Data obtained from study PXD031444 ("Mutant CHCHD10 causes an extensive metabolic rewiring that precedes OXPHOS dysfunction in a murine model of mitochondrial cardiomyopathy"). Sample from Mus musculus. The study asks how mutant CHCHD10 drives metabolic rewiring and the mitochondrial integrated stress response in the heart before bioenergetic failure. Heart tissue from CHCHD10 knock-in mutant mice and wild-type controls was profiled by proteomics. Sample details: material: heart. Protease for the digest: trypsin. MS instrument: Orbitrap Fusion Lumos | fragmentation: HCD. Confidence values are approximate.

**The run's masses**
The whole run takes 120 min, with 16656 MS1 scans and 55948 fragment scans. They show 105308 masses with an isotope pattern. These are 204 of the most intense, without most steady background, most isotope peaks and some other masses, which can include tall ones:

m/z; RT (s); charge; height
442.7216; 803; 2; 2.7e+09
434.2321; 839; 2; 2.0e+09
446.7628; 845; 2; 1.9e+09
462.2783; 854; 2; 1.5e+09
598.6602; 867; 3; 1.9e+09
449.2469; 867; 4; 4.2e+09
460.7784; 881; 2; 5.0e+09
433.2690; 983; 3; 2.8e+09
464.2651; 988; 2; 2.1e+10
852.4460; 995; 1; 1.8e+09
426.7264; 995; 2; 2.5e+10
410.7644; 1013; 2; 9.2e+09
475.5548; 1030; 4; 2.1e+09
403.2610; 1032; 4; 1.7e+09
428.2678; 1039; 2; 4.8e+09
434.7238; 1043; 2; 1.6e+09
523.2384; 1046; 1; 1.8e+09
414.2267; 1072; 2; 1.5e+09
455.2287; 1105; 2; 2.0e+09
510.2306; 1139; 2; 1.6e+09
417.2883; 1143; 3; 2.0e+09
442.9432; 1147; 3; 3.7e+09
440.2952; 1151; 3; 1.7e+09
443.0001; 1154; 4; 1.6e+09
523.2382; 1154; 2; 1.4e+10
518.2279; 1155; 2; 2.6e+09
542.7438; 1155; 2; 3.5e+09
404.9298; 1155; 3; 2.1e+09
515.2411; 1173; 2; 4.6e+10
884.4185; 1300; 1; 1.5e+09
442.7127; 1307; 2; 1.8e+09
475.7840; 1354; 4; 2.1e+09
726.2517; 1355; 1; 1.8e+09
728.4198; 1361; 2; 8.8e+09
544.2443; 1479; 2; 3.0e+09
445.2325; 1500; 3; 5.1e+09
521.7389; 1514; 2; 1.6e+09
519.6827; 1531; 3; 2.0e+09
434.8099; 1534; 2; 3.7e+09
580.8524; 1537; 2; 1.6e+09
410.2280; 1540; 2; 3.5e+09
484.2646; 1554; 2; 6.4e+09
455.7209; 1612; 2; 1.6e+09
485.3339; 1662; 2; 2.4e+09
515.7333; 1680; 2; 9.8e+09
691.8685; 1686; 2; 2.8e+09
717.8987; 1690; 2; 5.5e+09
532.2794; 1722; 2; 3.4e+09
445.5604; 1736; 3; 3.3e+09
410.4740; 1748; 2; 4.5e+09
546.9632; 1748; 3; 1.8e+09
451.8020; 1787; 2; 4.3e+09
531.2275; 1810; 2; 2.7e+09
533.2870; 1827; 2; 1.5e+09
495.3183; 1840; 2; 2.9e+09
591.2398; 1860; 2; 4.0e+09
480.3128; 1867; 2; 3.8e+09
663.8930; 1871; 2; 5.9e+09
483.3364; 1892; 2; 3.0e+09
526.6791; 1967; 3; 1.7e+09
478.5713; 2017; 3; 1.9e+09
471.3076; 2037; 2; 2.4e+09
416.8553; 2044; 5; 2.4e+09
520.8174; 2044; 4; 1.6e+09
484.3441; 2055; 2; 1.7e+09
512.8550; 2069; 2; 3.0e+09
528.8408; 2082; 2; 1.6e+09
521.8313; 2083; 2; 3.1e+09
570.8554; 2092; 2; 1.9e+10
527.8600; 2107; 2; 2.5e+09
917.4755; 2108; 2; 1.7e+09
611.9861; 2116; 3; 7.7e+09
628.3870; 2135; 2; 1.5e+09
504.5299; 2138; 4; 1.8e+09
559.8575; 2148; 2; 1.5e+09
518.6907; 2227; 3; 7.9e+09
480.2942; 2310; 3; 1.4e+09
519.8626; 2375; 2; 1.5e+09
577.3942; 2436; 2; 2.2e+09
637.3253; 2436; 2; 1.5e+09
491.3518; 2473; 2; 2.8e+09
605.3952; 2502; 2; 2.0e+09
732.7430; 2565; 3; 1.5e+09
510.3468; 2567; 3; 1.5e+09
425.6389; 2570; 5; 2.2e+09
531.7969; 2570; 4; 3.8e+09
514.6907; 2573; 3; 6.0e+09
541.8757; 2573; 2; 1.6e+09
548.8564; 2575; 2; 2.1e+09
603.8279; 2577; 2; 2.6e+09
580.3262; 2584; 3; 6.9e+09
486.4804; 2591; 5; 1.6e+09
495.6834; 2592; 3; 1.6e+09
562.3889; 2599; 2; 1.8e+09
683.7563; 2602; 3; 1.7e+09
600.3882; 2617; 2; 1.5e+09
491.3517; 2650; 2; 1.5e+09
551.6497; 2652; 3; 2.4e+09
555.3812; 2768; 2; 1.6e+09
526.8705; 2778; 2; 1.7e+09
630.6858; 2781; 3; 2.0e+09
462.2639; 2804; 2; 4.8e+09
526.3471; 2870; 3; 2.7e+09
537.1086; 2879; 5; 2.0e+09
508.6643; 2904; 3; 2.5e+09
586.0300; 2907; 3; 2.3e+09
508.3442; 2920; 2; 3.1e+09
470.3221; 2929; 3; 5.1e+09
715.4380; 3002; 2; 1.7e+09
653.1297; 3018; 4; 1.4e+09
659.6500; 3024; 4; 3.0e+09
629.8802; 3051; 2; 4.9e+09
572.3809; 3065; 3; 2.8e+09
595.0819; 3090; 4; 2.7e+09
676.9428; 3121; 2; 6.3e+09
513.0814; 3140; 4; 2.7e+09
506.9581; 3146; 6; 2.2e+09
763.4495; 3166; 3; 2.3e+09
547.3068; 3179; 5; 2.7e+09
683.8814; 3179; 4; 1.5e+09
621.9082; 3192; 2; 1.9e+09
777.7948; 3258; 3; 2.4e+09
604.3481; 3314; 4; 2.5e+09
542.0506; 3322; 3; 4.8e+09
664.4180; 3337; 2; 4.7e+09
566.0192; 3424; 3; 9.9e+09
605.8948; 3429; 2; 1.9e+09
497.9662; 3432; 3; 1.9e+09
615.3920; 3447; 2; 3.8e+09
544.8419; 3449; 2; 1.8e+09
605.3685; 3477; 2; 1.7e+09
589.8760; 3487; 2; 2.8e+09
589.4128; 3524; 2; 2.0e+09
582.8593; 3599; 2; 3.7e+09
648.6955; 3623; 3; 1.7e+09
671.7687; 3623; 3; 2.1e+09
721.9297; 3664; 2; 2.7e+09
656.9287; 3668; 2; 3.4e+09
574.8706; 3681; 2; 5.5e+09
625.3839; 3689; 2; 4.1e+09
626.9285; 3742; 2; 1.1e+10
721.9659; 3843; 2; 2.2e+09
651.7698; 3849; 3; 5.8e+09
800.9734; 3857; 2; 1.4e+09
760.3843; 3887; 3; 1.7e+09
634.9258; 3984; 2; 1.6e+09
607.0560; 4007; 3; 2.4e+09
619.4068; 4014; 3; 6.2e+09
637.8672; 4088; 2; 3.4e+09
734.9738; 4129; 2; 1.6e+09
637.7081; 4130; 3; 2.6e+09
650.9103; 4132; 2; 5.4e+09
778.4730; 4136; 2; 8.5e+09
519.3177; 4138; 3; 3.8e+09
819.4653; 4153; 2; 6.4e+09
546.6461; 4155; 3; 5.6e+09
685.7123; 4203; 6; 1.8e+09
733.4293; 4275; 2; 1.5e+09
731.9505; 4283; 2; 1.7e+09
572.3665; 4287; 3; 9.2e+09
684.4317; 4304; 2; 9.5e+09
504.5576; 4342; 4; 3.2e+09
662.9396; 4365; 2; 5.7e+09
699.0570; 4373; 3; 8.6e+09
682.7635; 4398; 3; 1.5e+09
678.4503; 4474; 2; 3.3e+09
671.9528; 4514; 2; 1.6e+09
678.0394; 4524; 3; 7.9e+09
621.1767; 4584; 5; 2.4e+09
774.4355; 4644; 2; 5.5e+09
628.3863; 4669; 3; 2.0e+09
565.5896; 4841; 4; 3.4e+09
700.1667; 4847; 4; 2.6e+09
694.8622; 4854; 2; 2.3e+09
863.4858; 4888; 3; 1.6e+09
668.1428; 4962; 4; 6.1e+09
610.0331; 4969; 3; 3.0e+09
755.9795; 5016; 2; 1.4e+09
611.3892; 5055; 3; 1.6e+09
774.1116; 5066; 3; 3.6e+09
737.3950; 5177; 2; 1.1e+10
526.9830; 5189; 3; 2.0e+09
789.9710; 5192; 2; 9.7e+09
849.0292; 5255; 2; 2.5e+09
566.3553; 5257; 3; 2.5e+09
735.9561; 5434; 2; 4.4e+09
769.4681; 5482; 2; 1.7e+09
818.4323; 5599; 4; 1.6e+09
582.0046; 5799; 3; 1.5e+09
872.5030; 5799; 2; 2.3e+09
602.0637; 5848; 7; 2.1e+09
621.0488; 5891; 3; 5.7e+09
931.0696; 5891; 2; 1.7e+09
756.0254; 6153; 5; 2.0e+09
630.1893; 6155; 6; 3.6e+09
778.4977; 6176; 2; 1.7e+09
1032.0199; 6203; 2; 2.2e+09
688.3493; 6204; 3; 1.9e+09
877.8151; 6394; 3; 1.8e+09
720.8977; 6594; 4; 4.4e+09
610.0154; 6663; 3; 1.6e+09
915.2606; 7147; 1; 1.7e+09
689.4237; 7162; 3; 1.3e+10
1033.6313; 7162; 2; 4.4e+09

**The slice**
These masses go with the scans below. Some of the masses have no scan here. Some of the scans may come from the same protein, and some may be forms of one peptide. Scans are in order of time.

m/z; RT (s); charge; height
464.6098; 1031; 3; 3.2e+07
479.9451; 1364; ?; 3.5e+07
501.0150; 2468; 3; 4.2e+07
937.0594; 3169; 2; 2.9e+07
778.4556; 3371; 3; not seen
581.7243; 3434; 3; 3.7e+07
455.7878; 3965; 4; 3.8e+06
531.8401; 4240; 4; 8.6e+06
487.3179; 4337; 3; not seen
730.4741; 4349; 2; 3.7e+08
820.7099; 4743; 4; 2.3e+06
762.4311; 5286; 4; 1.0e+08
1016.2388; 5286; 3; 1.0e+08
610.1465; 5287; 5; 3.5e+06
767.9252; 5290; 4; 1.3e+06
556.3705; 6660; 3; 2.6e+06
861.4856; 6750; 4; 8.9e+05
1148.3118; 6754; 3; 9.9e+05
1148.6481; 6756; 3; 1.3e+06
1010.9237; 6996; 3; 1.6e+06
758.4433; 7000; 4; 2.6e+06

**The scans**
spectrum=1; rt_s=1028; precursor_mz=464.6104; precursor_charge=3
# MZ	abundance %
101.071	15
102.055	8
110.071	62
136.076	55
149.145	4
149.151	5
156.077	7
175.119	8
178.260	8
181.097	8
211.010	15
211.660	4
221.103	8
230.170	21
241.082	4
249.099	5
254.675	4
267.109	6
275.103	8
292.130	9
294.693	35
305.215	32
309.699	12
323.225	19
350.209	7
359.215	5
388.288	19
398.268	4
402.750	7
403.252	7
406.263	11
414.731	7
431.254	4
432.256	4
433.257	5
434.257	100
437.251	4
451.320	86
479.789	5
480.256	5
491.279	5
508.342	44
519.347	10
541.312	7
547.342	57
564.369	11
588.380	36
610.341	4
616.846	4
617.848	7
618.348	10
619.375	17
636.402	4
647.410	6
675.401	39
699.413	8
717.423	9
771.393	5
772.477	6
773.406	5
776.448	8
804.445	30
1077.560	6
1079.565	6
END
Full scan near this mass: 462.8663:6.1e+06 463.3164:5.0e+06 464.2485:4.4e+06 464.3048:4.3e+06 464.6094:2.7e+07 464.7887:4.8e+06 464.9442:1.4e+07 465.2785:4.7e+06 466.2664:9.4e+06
Assigned peaks: y1 = 451.320, y2 = 508.342, y2++ = 254.675, y3 = 636.402, y5++ = 431.254, y6++ = 479.789, b1 = 434.257, y3-NH3 = 619.375, a1 = 406.263, imm(Q) = 101.071, imm(E) = 102.055, whole tag = 305.215
Best match: (tmtpro)-EPPQQGK(tmtpro) (95%)
Source protein: ATP-binding cassette sub-family F member 1 (Abcf1, Q6P542)

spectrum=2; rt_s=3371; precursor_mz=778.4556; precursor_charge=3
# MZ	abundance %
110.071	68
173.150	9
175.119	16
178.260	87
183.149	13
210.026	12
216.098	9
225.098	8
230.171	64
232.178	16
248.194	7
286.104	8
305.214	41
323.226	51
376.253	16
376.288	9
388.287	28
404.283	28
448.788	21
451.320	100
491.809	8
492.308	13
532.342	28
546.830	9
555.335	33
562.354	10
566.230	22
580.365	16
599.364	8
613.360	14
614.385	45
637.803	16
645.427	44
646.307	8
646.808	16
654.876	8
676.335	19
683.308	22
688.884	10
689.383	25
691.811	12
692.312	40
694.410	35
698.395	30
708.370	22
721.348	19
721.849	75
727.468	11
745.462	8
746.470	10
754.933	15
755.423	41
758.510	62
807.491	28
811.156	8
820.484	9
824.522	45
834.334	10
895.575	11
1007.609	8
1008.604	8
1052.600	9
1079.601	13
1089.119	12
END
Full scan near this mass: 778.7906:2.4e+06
Assigned peaks: y1 = 451.320, y2 = 614.385, y3 = 727.468, y4 = 824.522, y6 = 1052.600, b1 = 376.253, b4++ = 555.335, b7++ = 698.395, b8++ = 755.423, y4-NH3 = 807.491, whole tag = 305.214
Best match: (tmtpro)-AK(tmtpro)WDTANNPLYK(tmtpro) (99%)
Source protein: Integrin beta-3 (Itgb3, O54890)

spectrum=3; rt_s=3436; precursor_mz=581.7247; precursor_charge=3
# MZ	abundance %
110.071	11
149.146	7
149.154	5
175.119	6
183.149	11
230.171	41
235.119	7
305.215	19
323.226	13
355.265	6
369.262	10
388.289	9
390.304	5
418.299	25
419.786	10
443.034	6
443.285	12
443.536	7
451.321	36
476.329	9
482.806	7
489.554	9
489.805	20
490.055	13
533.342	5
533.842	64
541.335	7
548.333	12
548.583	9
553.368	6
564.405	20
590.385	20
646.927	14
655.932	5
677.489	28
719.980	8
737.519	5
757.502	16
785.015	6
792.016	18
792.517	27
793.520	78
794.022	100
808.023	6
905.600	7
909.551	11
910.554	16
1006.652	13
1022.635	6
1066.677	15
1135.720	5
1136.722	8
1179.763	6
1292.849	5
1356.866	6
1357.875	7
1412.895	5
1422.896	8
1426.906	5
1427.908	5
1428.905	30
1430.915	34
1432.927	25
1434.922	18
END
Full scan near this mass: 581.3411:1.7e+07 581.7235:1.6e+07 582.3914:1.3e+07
Assigned peaks: y1 = 451.321, y2 = 564.405, y3 = 677.489, y4 = 792.517, y5 = 905.600, y6 = 1006.652, b1 = 737.519, b1++ = 369.262, b2++ = 419.786, b3++ = 476.329, b4 = 1066.677, b4++ = 533.842, b5 = 1179.763, b5++ = 590.385, b6 = 1292.849, b6++ = 646.927, whole tag = 305.215
Best match: (tmtpro)-K(tmtpro)TLDILK(tmtpro) (99%)
Source protein: NADH dehydrogenase [ubiquinone] 1 alpha subcomplex subunit 5 (Ndufa5, Q9CPP6)

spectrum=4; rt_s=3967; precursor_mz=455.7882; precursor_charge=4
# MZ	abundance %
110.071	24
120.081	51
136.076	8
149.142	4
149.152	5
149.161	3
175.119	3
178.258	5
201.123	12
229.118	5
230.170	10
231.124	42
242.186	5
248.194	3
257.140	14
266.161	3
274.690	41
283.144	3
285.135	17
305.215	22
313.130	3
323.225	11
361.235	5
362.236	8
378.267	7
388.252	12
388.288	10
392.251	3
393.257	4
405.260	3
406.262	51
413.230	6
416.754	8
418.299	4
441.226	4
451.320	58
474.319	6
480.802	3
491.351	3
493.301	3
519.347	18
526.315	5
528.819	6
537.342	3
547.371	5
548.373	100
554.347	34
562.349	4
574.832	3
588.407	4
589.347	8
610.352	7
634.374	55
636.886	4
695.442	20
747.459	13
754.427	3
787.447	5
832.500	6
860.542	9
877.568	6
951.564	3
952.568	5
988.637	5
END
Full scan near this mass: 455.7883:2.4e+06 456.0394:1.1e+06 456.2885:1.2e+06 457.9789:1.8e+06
Assigned peaks: y1 = 451.320, y2 = 548.373, y2++ = 274.690, y3 = 695.442, y4 = 832.500, y4++ = 416.754, b6 = 988.637, b8++ = 636.886, b7-H2O++ = 554.347, int. LD-CO = 201.123, int. LD = 229.118, int. HF-CO = 257.140, int. HF = 285.135, imm(H) = 110.071, imm(F) = 120.081, whole tag = 305.215
Best match: TLDILK(tmtpro)HFPK(tmtpro) (60%) or anything else (40%)
Source protein: NADH dehydrogenase [ubiquinone] 1 alpha subcomplex subunit 5 (Ndufa5, Q9CPP6), if the peptide is right

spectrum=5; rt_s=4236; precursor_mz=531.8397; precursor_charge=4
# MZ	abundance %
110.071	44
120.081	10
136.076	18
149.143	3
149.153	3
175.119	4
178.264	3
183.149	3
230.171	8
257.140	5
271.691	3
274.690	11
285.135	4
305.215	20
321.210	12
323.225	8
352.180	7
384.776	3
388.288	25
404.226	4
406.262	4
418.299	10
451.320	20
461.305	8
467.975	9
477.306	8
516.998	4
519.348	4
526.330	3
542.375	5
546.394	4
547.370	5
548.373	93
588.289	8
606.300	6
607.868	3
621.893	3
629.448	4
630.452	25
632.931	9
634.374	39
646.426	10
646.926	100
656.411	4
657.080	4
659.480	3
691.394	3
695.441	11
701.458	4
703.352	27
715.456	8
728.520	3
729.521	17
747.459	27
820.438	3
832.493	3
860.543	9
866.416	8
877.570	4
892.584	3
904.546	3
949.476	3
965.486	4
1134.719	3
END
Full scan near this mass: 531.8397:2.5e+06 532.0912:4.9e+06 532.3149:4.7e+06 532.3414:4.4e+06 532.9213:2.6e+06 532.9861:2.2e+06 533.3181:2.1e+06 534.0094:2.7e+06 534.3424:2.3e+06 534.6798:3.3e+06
Assigned peaks: y1 = 451.320, y2 = 548.373, y2++ = 274.690, y3 = 695.441, y4 = 832.493, b1 = 406.262, b2 = 519.348, b3 = 634.374, b4 = 747.459, b5 = 860.543, b6++ = 646.926, b7++ = 715.456, b7+++ = 477.306, b8+++ = 526.330, int. HF-CO = 257.140, int. HF = 285.135, int. LK(tmtpro) = 546.394, int. ILK(tmtpro) = 659.480, imm(H) = 110.071, imm(F) = 120.081, whole tag = 305.215
Best match: (tmtpro)-TLDILK(tmtpro)HFPK(tmtpro) (99%)
Source protein: NADH dehydrogenase [ubiquinone] 1 alpha subcomplex subunit 5 (Ndufa5, Q9CPP6)

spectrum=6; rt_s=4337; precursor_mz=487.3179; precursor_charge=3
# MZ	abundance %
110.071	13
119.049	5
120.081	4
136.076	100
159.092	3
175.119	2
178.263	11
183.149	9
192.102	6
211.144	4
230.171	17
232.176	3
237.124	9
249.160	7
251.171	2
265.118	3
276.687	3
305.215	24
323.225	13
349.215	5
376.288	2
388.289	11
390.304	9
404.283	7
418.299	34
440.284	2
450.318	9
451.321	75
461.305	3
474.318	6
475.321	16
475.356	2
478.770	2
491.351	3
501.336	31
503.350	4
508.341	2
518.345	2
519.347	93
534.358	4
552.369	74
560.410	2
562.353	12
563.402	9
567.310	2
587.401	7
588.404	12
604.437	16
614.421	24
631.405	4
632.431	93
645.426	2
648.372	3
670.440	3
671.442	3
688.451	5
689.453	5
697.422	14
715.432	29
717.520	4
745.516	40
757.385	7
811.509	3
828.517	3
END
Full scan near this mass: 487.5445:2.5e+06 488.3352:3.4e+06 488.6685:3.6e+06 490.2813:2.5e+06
Assigned peaks: y1 = 451.321, y2 = 552.369, y2++ = 276.687, y3 = 715.432, y4 = 828.517, b1 = 418.299, b2 = 519.347, b3 = 632.431, b4 = 745.516, y2-H2O = 534.358, y3-H2O = 697.422, y3-H2O++ = 349.215, b2-H2O = 501.336, b3-H2O = 614.421, a1 = 390.304, a2 = 491.351, a3 = 604.437, a4 = 717.520, int. YT-CO = 237.124, int. YT = 265.118, imm(Y) = 136.076, whole tag = 305.215
Best match: (tmtpro)-LTILYTK(tmtpro) (98%)
Source protein: NADH dehydrogenase [ubiquinone] 1 alpha subcomplex subunit 5 (Ndufa5, Q9CPP6)

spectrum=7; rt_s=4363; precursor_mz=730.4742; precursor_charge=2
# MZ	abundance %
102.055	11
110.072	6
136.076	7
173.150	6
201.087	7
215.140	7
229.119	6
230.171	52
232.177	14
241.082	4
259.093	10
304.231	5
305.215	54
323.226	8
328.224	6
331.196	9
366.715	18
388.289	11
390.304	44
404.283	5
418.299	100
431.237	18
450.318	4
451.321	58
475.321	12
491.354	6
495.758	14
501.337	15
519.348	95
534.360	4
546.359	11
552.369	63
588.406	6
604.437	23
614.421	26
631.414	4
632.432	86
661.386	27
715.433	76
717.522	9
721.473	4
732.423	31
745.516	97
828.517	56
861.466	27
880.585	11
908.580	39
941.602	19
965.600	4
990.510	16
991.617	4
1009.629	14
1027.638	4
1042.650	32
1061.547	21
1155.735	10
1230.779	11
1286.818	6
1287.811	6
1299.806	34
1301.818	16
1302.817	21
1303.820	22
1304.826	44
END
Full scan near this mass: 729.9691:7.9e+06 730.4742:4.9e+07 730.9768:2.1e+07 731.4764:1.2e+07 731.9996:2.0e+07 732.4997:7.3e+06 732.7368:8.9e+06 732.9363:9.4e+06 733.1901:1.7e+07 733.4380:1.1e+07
Same neutral mass as scan 6, at another charge and at about the same time. Shared peaks include scan 6's b1, b2, b3, b4, y1, y2, y3 and y4.
Assigned peaks: y1 = 451.321, y2 = 552.369, y3 = 715.433, y4 = 828.517, y5 = 941.602, y6 = 1042.650, b1 = 418.299, b2 = 519.348, b3 = 632.432, b4 = 745.516, b5 = 908.580, b6 = 1009.629, y2-H2O = 534.360, b2-H2O = 501.337, b3-H2O = 614.421, b6-H2O = 991.617, a1 = 390.304, a2 = 491.354, a3 = 604.437, a4 = 717.522, a5 = 880.585, precursor-H2O++ = 721.473, int. TI = 215.140, int. TIL = 328.224, imm(Y) = 136.076, whole tag = 305.215
Best match: (tmtpro)-LTILYTK(tmtpro) (99%)
Source protein: NADH dehydrogenase [ubiquinone] 1 alpha subcomplex subunit 5 (Ndufa5, Q9CPP6)

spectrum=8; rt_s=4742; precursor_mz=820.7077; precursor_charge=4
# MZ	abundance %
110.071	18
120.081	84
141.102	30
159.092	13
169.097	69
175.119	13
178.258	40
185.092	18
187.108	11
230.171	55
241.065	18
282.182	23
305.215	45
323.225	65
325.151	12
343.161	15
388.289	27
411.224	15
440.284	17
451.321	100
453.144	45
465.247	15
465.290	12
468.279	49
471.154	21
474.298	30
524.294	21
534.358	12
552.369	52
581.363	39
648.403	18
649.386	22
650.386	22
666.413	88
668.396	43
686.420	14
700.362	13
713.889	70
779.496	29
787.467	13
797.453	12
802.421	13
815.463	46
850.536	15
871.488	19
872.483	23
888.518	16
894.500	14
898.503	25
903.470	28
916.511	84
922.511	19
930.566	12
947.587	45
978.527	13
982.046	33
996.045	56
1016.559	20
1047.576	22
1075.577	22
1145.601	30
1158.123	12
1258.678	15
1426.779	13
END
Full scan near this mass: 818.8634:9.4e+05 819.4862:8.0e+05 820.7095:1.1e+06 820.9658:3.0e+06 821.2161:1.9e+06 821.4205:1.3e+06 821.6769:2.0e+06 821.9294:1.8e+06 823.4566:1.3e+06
Assigned peaks: y1 = 451.321, y2 = 552.369, y3 = 666.413, y4 = 779.496, y5 = 850.536, y6 = 947.587, y6++ = 474.298, y19+++ = 871.488, b1 = 468.279, b2 = 581.363, b3 = 668.396, b4 = 815.463, b5 = 916.511, b11++ = 922.511, b12++ = 996.045, y2-H2O = 534.358, y3-H2O = 648.403, y3-NH3 = 649.386, y6-NH3 = 930.566, y6-H2O++ = 465.290, b3-H2O = 650.386, b4-H2O = 797.453, b5-H2O = 898.503, b16-H2O++ = 1158.123, a1 = 440.284, a4 = 787.467, a5 = 888.518, int. PA-CO = 141.102, int. PA = 169.097, int. PS = 185.092, int. PAL = 282.182, int. PSGT = 343.161, int. PEK(tmtpro)DGF = 978.527, imm(F) = 120.081, whole tag = 305.215
Best match: (tmtpro)-YLSFTPPEK(tmtpro)DGFPSGTPALNTK(tmtpro) (99%)
Source protein: Serine/threonine-protein kinase PAK 2 (Pak2, Q8CIN4)

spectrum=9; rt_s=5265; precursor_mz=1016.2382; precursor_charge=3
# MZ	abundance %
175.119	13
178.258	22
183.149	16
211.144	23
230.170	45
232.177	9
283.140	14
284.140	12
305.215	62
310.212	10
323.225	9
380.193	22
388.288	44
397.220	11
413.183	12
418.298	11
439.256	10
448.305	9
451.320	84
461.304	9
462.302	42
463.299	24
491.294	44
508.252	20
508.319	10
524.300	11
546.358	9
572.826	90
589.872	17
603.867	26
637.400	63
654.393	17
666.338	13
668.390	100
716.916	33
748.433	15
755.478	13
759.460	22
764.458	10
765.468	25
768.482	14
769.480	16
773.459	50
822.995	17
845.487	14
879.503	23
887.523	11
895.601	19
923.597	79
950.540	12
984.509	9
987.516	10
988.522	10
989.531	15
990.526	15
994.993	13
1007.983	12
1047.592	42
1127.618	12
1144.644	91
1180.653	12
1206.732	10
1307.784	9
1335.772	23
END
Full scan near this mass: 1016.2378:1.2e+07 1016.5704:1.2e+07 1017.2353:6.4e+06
Assigned peaks: y1 = 451.320, y2 = 637.400, y4 = 879.503, y5 = 950.540, y6 = 1047.592, y6++ = 524.300, y7 = 1144.644, y7++ = 572.826, b1 = 491.294, b2 = 923.597, b2++ = 462.302, b4 = 1206.732, b4++ = 603.867, b5 = 1335.772, b5++ = 668.390, b6++ = 716.916, b7++ = 773.459, b8++ = 822.995, y3-NH3 = 748.433, y7-NH3 = 1127.618, b7-H2O++ = 764.458, a1 = 463.299, a2 = 895.601, a5 = 1307.784, int. PL-CO = 183.149, int. PL = 211.144, int. PAN = 283.140, int. PW = 284.140, int. PLV = 310.212, int. PPAN = 380.193, int. PWE = 413.183, int. EPLV = 439.256, int. PPANQ = 508.252, int. K(tmtpro)PWE = 845.487, whole tag = 305.215
Best match: (tmtpro)-WK(tmtpro)PWEPLVEEPPANQWK(tmtpro) (99%)
Source protein: NADH dehydrogenase [ubiquinone] 1 alpha subcomplex subunit 5 (Ndufa5, Q9CPP6)

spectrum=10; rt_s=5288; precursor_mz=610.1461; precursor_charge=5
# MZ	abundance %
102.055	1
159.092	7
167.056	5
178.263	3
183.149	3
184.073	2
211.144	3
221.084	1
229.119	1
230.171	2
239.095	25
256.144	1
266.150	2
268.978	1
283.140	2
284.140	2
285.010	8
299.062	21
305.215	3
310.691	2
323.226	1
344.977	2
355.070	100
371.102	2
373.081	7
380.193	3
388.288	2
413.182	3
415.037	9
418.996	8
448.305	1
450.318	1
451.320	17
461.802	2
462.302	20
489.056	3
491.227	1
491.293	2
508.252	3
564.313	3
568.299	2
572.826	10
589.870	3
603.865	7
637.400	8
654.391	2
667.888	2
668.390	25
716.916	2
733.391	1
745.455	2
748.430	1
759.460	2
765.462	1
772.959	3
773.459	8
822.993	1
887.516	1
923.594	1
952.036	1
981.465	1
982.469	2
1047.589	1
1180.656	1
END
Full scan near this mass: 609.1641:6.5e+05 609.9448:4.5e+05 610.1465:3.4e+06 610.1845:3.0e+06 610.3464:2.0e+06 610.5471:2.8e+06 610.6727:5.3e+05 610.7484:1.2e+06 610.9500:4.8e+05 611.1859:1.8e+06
Same neutral mass as scan 9, in a different charge state and at about the same time. Recurring here: that scan's b5++, b6++, b7++, b8++, y1, y2, y6 and y7++.
Assigned peaks: y1 = 451.320, y2 = 637.400, y3 = 765.462, y6 = 1047.589, y7++ = 572.826, b1 = 491.293, b2 = 923.594, b2++ = 462.302, b4++ = 603.865, b5++ = 668.390, b6++ = 716.916, b7++ = 773.459, b8++ = 822.993, b9++ = 887.516, b10++ = 952.036, y2-NH3++ = 310.691, y3-NH3 = 748.430, y7-NH3++ = 564.313, int. PPA = 266.150, int. PAN = 283.140, int. PPAN = 380.193, int. PWE = 413.182, int. PPANQ = 508.252, int. PLVEE = 568.299, imm(E) = 102.055, imm(W) = 159.092, whole tag = 305.215
Best match: (tmtpro)-WK(tmtpro)PWEPLVEEPPANQWK(tmtpro) (99%)
Source protein: NADH dehydrogenase [ubiquinone] 1 alpha subcomplex subunit 5 (Ndufa5, Q9CPP6)

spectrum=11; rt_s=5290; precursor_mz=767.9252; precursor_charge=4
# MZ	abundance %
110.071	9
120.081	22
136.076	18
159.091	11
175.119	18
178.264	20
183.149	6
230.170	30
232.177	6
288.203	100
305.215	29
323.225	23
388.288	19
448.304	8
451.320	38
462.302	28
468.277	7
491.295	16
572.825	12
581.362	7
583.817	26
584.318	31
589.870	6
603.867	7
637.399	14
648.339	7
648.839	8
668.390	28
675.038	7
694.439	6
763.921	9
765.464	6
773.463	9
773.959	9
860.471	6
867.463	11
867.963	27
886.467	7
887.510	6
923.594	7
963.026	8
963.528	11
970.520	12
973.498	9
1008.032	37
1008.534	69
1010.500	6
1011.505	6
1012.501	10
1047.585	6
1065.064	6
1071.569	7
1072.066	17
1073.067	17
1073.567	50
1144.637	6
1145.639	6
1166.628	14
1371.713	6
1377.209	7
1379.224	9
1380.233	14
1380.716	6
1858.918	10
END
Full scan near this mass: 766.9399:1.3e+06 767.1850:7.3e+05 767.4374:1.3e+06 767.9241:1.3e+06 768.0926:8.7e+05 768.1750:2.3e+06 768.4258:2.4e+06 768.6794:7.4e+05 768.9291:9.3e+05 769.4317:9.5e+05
Against scan 10, the neutral mass is about 21.98 Da heavier. The peaks in common include scan 10's b5++, b7++, b9++, y1, y2, y3, y6 and y7++. Moved by the same mass, divided by the ion's charge: that scan's b10++ to 963.026.
Assigned peaks: y1 = 451.320, y2 = 637.399, y3 = 765.464, y6 = 1047.585, y7 = 1144.637, y7++ = 572.825, y8++ = 648.339, y12++ = 867.463, b1 = 491.295, b2 = 923.594, b2++ = 462.302, b4++ = 603.867, b5++ = 668.390, b7++ = 773.463, b9++ = 887.510, b10++ = 963.026, imm(W) = 159.091, whole tag = 305.215, y8++ M+1 = 648.839, b7++ M+1 = 773.959, b10++ M+1 = 963.528, y7 M+1 = 1145.639
Best match: (tmtpro)-WK(tmtpro)PWEPLVEEPPANQWK(tmtpro) and a sodium ion in place of a proton (+21.982 Da), position not fixed by the fragments (90%)
Source protein: NADH dehydrogenase [ubiquinone] 1 alpha subcomplex subunit 5 (Ndufa5, Q9CPP6)

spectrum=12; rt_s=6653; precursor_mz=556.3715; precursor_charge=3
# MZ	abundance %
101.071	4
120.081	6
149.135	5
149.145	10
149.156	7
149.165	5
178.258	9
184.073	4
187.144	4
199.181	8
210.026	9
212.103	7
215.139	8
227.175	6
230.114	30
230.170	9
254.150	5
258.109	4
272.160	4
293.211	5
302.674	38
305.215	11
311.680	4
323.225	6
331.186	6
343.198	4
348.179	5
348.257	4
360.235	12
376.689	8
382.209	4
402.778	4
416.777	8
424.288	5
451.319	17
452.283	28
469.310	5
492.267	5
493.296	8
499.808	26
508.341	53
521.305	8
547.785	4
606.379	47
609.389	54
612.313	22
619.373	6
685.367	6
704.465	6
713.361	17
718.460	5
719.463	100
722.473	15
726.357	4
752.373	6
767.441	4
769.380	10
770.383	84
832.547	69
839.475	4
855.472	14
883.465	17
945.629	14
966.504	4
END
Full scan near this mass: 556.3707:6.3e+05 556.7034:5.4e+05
Assigned peaks: y1 = 451.319, y2 = 508.341, y3 = 609.389, y4 = 722.473, b2 = 493.296, b3 = 606.379, b4 = 719.463, b5 = 832.547, b6 = 945.629, y4-H2O = 704.465, int. TL-CO = 187.144, int. LL-CO = 199.181, int. TL = 215.139, int. LL = 227.175, int. LTG-H2O = 254.150, int. LTG = 272.160, whole tag = 305.215
Best match: (tmtpro)-STLLLLLTGK(tmtpro) (99%)
Source protein: ATP-binding cassette sub-family F member 1 (Abcf1, Q6P542)

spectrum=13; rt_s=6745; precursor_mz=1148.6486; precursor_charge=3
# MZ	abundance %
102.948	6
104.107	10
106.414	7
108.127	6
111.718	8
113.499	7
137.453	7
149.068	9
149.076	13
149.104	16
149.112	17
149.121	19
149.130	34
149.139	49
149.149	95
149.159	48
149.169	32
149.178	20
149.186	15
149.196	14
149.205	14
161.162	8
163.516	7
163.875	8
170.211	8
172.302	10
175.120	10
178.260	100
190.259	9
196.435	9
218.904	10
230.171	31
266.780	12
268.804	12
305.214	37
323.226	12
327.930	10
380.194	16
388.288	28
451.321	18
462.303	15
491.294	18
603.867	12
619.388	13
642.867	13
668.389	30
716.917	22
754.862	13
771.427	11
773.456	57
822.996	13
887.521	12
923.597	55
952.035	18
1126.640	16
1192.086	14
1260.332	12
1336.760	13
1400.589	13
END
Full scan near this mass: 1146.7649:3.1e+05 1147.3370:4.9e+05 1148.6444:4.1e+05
Assigned peaks: b1 = 491.294, b2 = 923.597, b2++ = 462.303, b4++ = 603.867, b5++ = 668.389, b6++ = 716.917, b7++ = 773.456, b8++ = 822.996, b9++ = 887.521, b10++ = 952.035, int. PPAN = 380.194, whole tag = 305.214
Best match: (tmtpro)-WK(tmtpro)PWEPLVEEPPANQWK(tmtpro)WPI as its M+1 isotope (60%) or (tmtpro)-WK(tmtpro)PWEPLVEEPPAN(deam)QWK(tmtpro)WPI (10%) or anything else (30%)
The extra dalton could be deamidation or an isotope peak.
Source protein: NADH dehydrogenase [ubiquinone] 1 alpha subcomplex subunit 5 (Ndufa5, Q9CPP6), if the peptide is right

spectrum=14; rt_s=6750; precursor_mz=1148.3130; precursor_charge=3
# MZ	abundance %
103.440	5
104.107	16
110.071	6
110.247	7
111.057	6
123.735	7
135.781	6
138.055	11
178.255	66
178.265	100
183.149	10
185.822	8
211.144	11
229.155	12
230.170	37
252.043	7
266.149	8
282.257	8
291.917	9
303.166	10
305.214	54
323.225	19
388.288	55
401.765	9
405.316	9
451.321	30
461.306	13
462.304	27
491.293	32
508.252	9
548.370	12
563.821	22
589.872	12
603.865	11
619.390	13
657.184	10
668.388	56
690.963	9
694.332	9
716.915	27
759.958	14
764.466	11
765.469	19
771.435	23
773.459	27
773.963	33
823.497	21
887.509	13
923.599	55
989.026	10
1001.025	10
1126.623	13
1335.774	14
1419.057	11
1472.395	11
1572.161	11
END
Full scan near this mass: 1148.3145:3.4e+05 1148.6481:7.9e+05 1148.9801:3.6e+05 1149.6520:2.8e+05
Relative to scan 10, the neutral mass is about 396.22 Da heavier. The peaks in common include scan 10's b1, b2, b2++, b4++, b5++, b6++, b7++ and b9++.
Assigned peaks: y2 = 229.155, b1 = 491.293, b2 = 923.599, b2++ = 462.304, b4++ = 603.865, b5 = 1335.774, b5++ = 668.388, b6++ = 716.915, b7++ = 773.459, b9++ = 887.509, y2-H2O = 211.144, int. PPA = 266.149, int. PPANQ = 508.252, int. PPANQW = 694.332, whole tag = 305.214, b7++ M+1 = 773.963
Best match: (tmtpro)-WK(tmtpro)PWEPLVEEPPANQWK(tmtpro)WPI (90%)
Source protein: NADH dehydrogenase [ubiquinone] 1 alpha subcomplex subunit 5 (Ndufa5, Q9CPP6)

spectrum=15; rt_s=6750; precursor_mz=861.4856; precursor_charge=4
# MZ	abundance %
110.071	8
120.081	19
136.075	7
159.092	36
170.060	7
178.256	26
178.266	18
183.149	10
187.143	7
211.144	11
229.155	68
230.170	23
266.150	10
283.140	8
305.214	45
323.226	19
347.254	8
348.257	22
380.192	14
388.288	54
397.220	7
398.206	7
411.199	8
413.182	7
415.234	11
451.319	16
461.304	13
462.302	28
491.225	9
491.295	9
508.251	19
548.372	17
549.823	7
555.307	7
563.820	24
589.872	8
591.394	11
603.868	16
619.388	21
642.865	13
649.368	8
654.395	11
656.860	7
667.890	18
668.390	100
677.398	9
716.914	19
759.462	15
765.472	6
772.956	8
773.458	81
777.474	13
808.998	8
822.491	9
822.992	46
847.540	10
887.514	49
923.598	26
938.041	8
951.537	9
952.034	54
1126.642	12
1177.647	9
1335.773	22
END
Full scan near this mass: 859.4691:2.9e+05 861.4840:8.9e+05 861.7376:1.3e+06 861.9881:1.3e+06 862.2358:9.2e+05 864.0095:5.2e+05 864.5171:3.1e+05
The same neutral mass as scan 14, at another charge and at about the same time. The peaks in common include that scan's b2++, b4++, b5, b5++, b6++, b7++, b9++ and y2.
Assigned peaks: y2 = 229.155, y3 = 415.234, y4 = 847.540, b1 = 491.295, b2 = 923.598, b2++ = 462.302, b4++ = 603.868, b5 = 1335.773, b5++ = 668.390, b6++ = 716.914, b7++ = 773.458, b8++ = 822.992, b9++ = 887.514, b10++ = 952.034, y2-H2O = 211.144, int. PPA = 266.150, int. PAN = 283.140, int. PPAN = 380.192, int. PANQ = 411.199, int. PWE = 413.182, int. PPANQ = 508.251, int. WK(tmtpro)-CO = 591.394, int. WK(tmtpro) = 619.388, imm(W) = 159.092, whole tag = 305.214
Best match: (tmtpro)-WK(tmtpro)PWEPLVEEPPANQWK(tmtpro)WPI (99%)
Source protein: NADH dehydrogenase [ubiquinone] 1 alpha subcomplex subunit 5 (Ndufa5, Q9CPP6)

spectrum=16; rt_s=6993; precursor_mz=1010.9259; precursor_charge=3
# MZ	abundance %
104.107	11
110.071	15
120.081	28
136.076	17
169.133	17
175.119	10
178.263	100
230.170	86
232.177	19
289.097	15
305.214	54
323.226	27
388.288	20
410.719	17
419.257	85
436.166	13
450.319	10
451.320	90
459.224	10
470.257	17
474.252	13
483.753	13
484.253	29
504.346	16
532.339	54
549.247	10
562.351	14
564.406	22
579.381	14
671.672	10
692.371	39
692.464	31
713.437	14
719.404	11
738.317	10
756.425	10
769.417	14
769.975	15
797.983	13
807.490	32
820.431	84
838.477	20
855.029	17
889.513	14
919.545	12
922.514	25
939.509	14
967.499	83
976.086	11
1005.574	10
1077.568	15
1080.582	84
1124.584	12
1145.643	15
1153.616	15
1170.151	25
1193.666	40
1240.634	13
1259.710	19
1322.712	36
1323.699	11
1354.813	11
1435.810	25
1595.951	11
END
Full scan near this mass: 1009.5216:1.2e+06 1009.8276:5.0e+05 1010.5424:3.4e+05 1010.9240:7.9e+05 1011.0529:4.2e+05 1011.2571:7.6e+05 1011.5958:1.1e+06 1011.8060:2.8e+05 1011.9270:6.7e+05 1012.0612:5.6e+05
Assigned peaks: y1 = 451.320, y2 = 564.406, y3 = 692.464, y4 = 807.490, y5 = 922.514, y6 = 1354.813, y7++ = 713.437, y8++ = 769.975, y9 = 1595.951, y10++ = 855.029, y11++ = 919.545, y12++ = 976.086, b1 = 419.257, b2 = 532.339, b3 = 692.371, b4 = 820.431, b5 = 967.499, b6 = 1080.582, b7 = 1193.666, b8 = 1322.712, b9 = 1435.810, b15++ = 1170.151, a2 = 504.346, a5 = 939.509, int. C(cam)Q = 289.097, int. C(cam)QF = 436.166, int. IC(cam)QF = 549.247, imm(F) = 120.081, whole tag = 305.214
Best match: (tmtpro)-NIC(cam)QFLIEIGLAK(tmtpro)DDQLK(tmtpro) (99%)
Source protein: Eukaryotic translation initiation factor 1 (Eif1, P48024)

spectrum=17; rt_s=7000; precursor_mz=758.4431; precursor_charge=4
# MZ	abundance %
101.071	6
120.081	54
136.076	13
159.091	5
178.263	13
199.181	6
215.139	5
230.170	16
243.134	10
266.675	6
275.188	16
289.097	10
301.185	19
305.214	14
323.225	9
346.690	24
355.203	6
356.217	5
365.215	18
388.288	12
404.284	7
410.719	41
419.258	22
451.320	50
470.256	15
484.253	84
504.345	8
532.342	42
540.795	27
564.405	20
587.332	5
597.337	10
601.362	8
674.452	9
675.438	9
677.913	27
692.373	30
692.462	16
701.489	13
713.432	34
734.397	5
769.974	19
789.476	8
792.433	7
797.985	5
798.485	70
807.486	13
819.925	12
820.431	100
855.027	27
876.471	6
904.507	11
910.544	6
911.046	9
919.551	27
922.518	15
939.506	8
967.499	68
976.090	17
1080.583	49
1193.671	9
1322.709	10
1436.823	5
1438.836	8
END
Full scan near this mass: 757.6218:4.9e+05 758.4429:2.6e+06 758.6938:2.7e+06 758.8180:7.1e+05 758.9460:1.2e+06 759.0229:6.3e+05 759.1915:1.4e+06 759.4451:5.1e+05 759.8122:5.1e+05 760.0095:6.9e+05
The same neutral mass as scan 16, in a different charge state and at about the same time. Shared peaks include that scan's y3, y4, y5, y7++, y8++, y10++, y11++ and y12++.
Assigned peaks: y1 = 451.320, y2 = 564.405, y3 = 692.462, y4 = 807.486, y5 = 922.518, y6++ = 677.913, y7++ = 713.432, y8++ = 769.974, y9++ = 798.485, y10++ = 855.027, y11++ = 919.551, y12++ = 976.090, b1 = 419.258, b2 = 532.342, b3 = 692.373, b4 = 820.431, b5 = 967.499, b6 = 1080.583, b7 = 1193.671, b8 = 1322.709, y3-H2O = 674.452, y3-NH3 = 675.438, y4-H2O = 789.476, y5-H2O = 904.507, y11-H2O++ = 910.544, a2 = 504.345, a4 = 792.433, a5 = 939.506, int. IE-CO = 215.139, int. IE = 243.134, int. C(cam)Q = 289.097, int. LIE = 356.217, int. AK(tmtpro)DD = 734.397, imm(Q) = 101.071, imm(F) = 120.081, whole tag = 305.214, y11-H2O++ M+1 = 911.046
Best match: (tmtpro)-NIC(cam)QFLIEIGLAK(tmtpro)DDQLK(tmtpro) (99%)
Source protein: Eukaryotic translation initiation factor 1 (Eif1, P48024)

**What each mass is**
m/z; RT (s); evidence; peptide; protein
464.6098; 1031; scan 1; (tmtpro)-EPPQQGK(tmtpro); Abcf1
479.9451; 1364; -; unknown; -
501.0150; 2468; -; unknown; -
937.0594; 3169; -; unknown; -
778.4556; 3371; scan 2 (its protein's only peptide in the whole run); (tmtpro)-AK(tmtpro)WDTANNPLYK(tmtpro); Itgb3 (rests on one peptide)
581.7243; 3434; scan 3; (tmtpro)-K(tmtpro)TLDILK(tmtpro); Ndufa5
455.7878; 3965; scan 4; TLDILK(tmtpro)HFPK(tmtpro) (uncertain); Ndufa5, if the peptide is right
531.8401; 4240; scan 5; (tmtpro)-TLDILK(tmtpro)HFPK(tmtpro); Ndufa5
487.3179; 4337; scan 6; (tmtpro)-LTILYTK(tmtpro); Ndufa5
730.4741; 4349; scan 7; (tmtpro)-LTILYTK(tmtpro); Ndufa5
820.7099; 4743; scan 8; (tmtpro)-YLSFTPPEK(tmtpro)DGFPSGTPALNTK(tmtpro); Pak2
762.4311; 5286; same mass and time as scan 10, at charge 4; (tmtpro)-WK(tmtpro)PWEPLVEEPPANQWK(tmtpro); Ndufa5
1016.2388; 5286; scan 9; (tmtpro)-WK(tmtpro)PWEPLVEEPPANQWK(tmtpro); Ndufa5
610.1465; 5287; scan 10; (tmtpro)-WK(tmtpro)PWEPLVEEPPANQWK(tmtpro); Ndufa5
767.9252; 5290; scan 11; (tmtpro)-WK(tmtpro)PWEPLVEEPPANQWK(tmtpro) and a sodium ion in place of a proton (+21.982 Da), position not fixed by the fragments; Ndufa5
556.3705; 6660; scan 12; (tmtpro)-STLLLLLTGK(tmtpro); Abcf1
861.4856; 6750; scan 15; (tmtpro)-WK(tmtpro)PWEPLVEEPPANQWK(tmtpro)WPI; Ndufa5
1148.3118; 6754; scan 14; (tmtpro)-WK(tmtpro)PWEPLVEEPPANQWK(tmtpro)WPI; Ndufa5
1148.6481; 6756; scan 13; (tmtpro)-WK(tmtpro)PWEPLVEEPPANQWK(tmtpro)WPI as its M+1 isotope (uncertain); Ndufa5, if the peptide is right
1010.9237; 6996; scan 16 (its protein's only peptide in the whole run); (tmtpro)-NIC(cam)QFLIEIGLAK(tmtpro)DDQLK(tmtpro); Eif1 (rests on one peptide)
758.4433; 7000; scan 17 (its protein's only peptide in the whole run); (tmtpro)-NIC(cam)QFLIEIGLAK(tmtpro)DDQLK(tmtpro); Eif1 (rests on one peptide)

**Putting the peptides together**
- Scans 1 and 12: 2 peptides of ATP-binding cassette sub-family F member 1 (Abcf1, Q6P542). These scans cover residues 208-214 and 657-666 of its 837 residues.
- Scans 3, 5, 6, 7, 9, 10, 11, 14 and 15: 5 peptides of NADH dehydrogenase [ubiquinone] 1 alpha subcomplex subunit 5 (Ndufa5, Q9CPP6). These scans cover residues 24-40 and 97-116 of its 116 residues. Scans 4 and 13 may belong here too.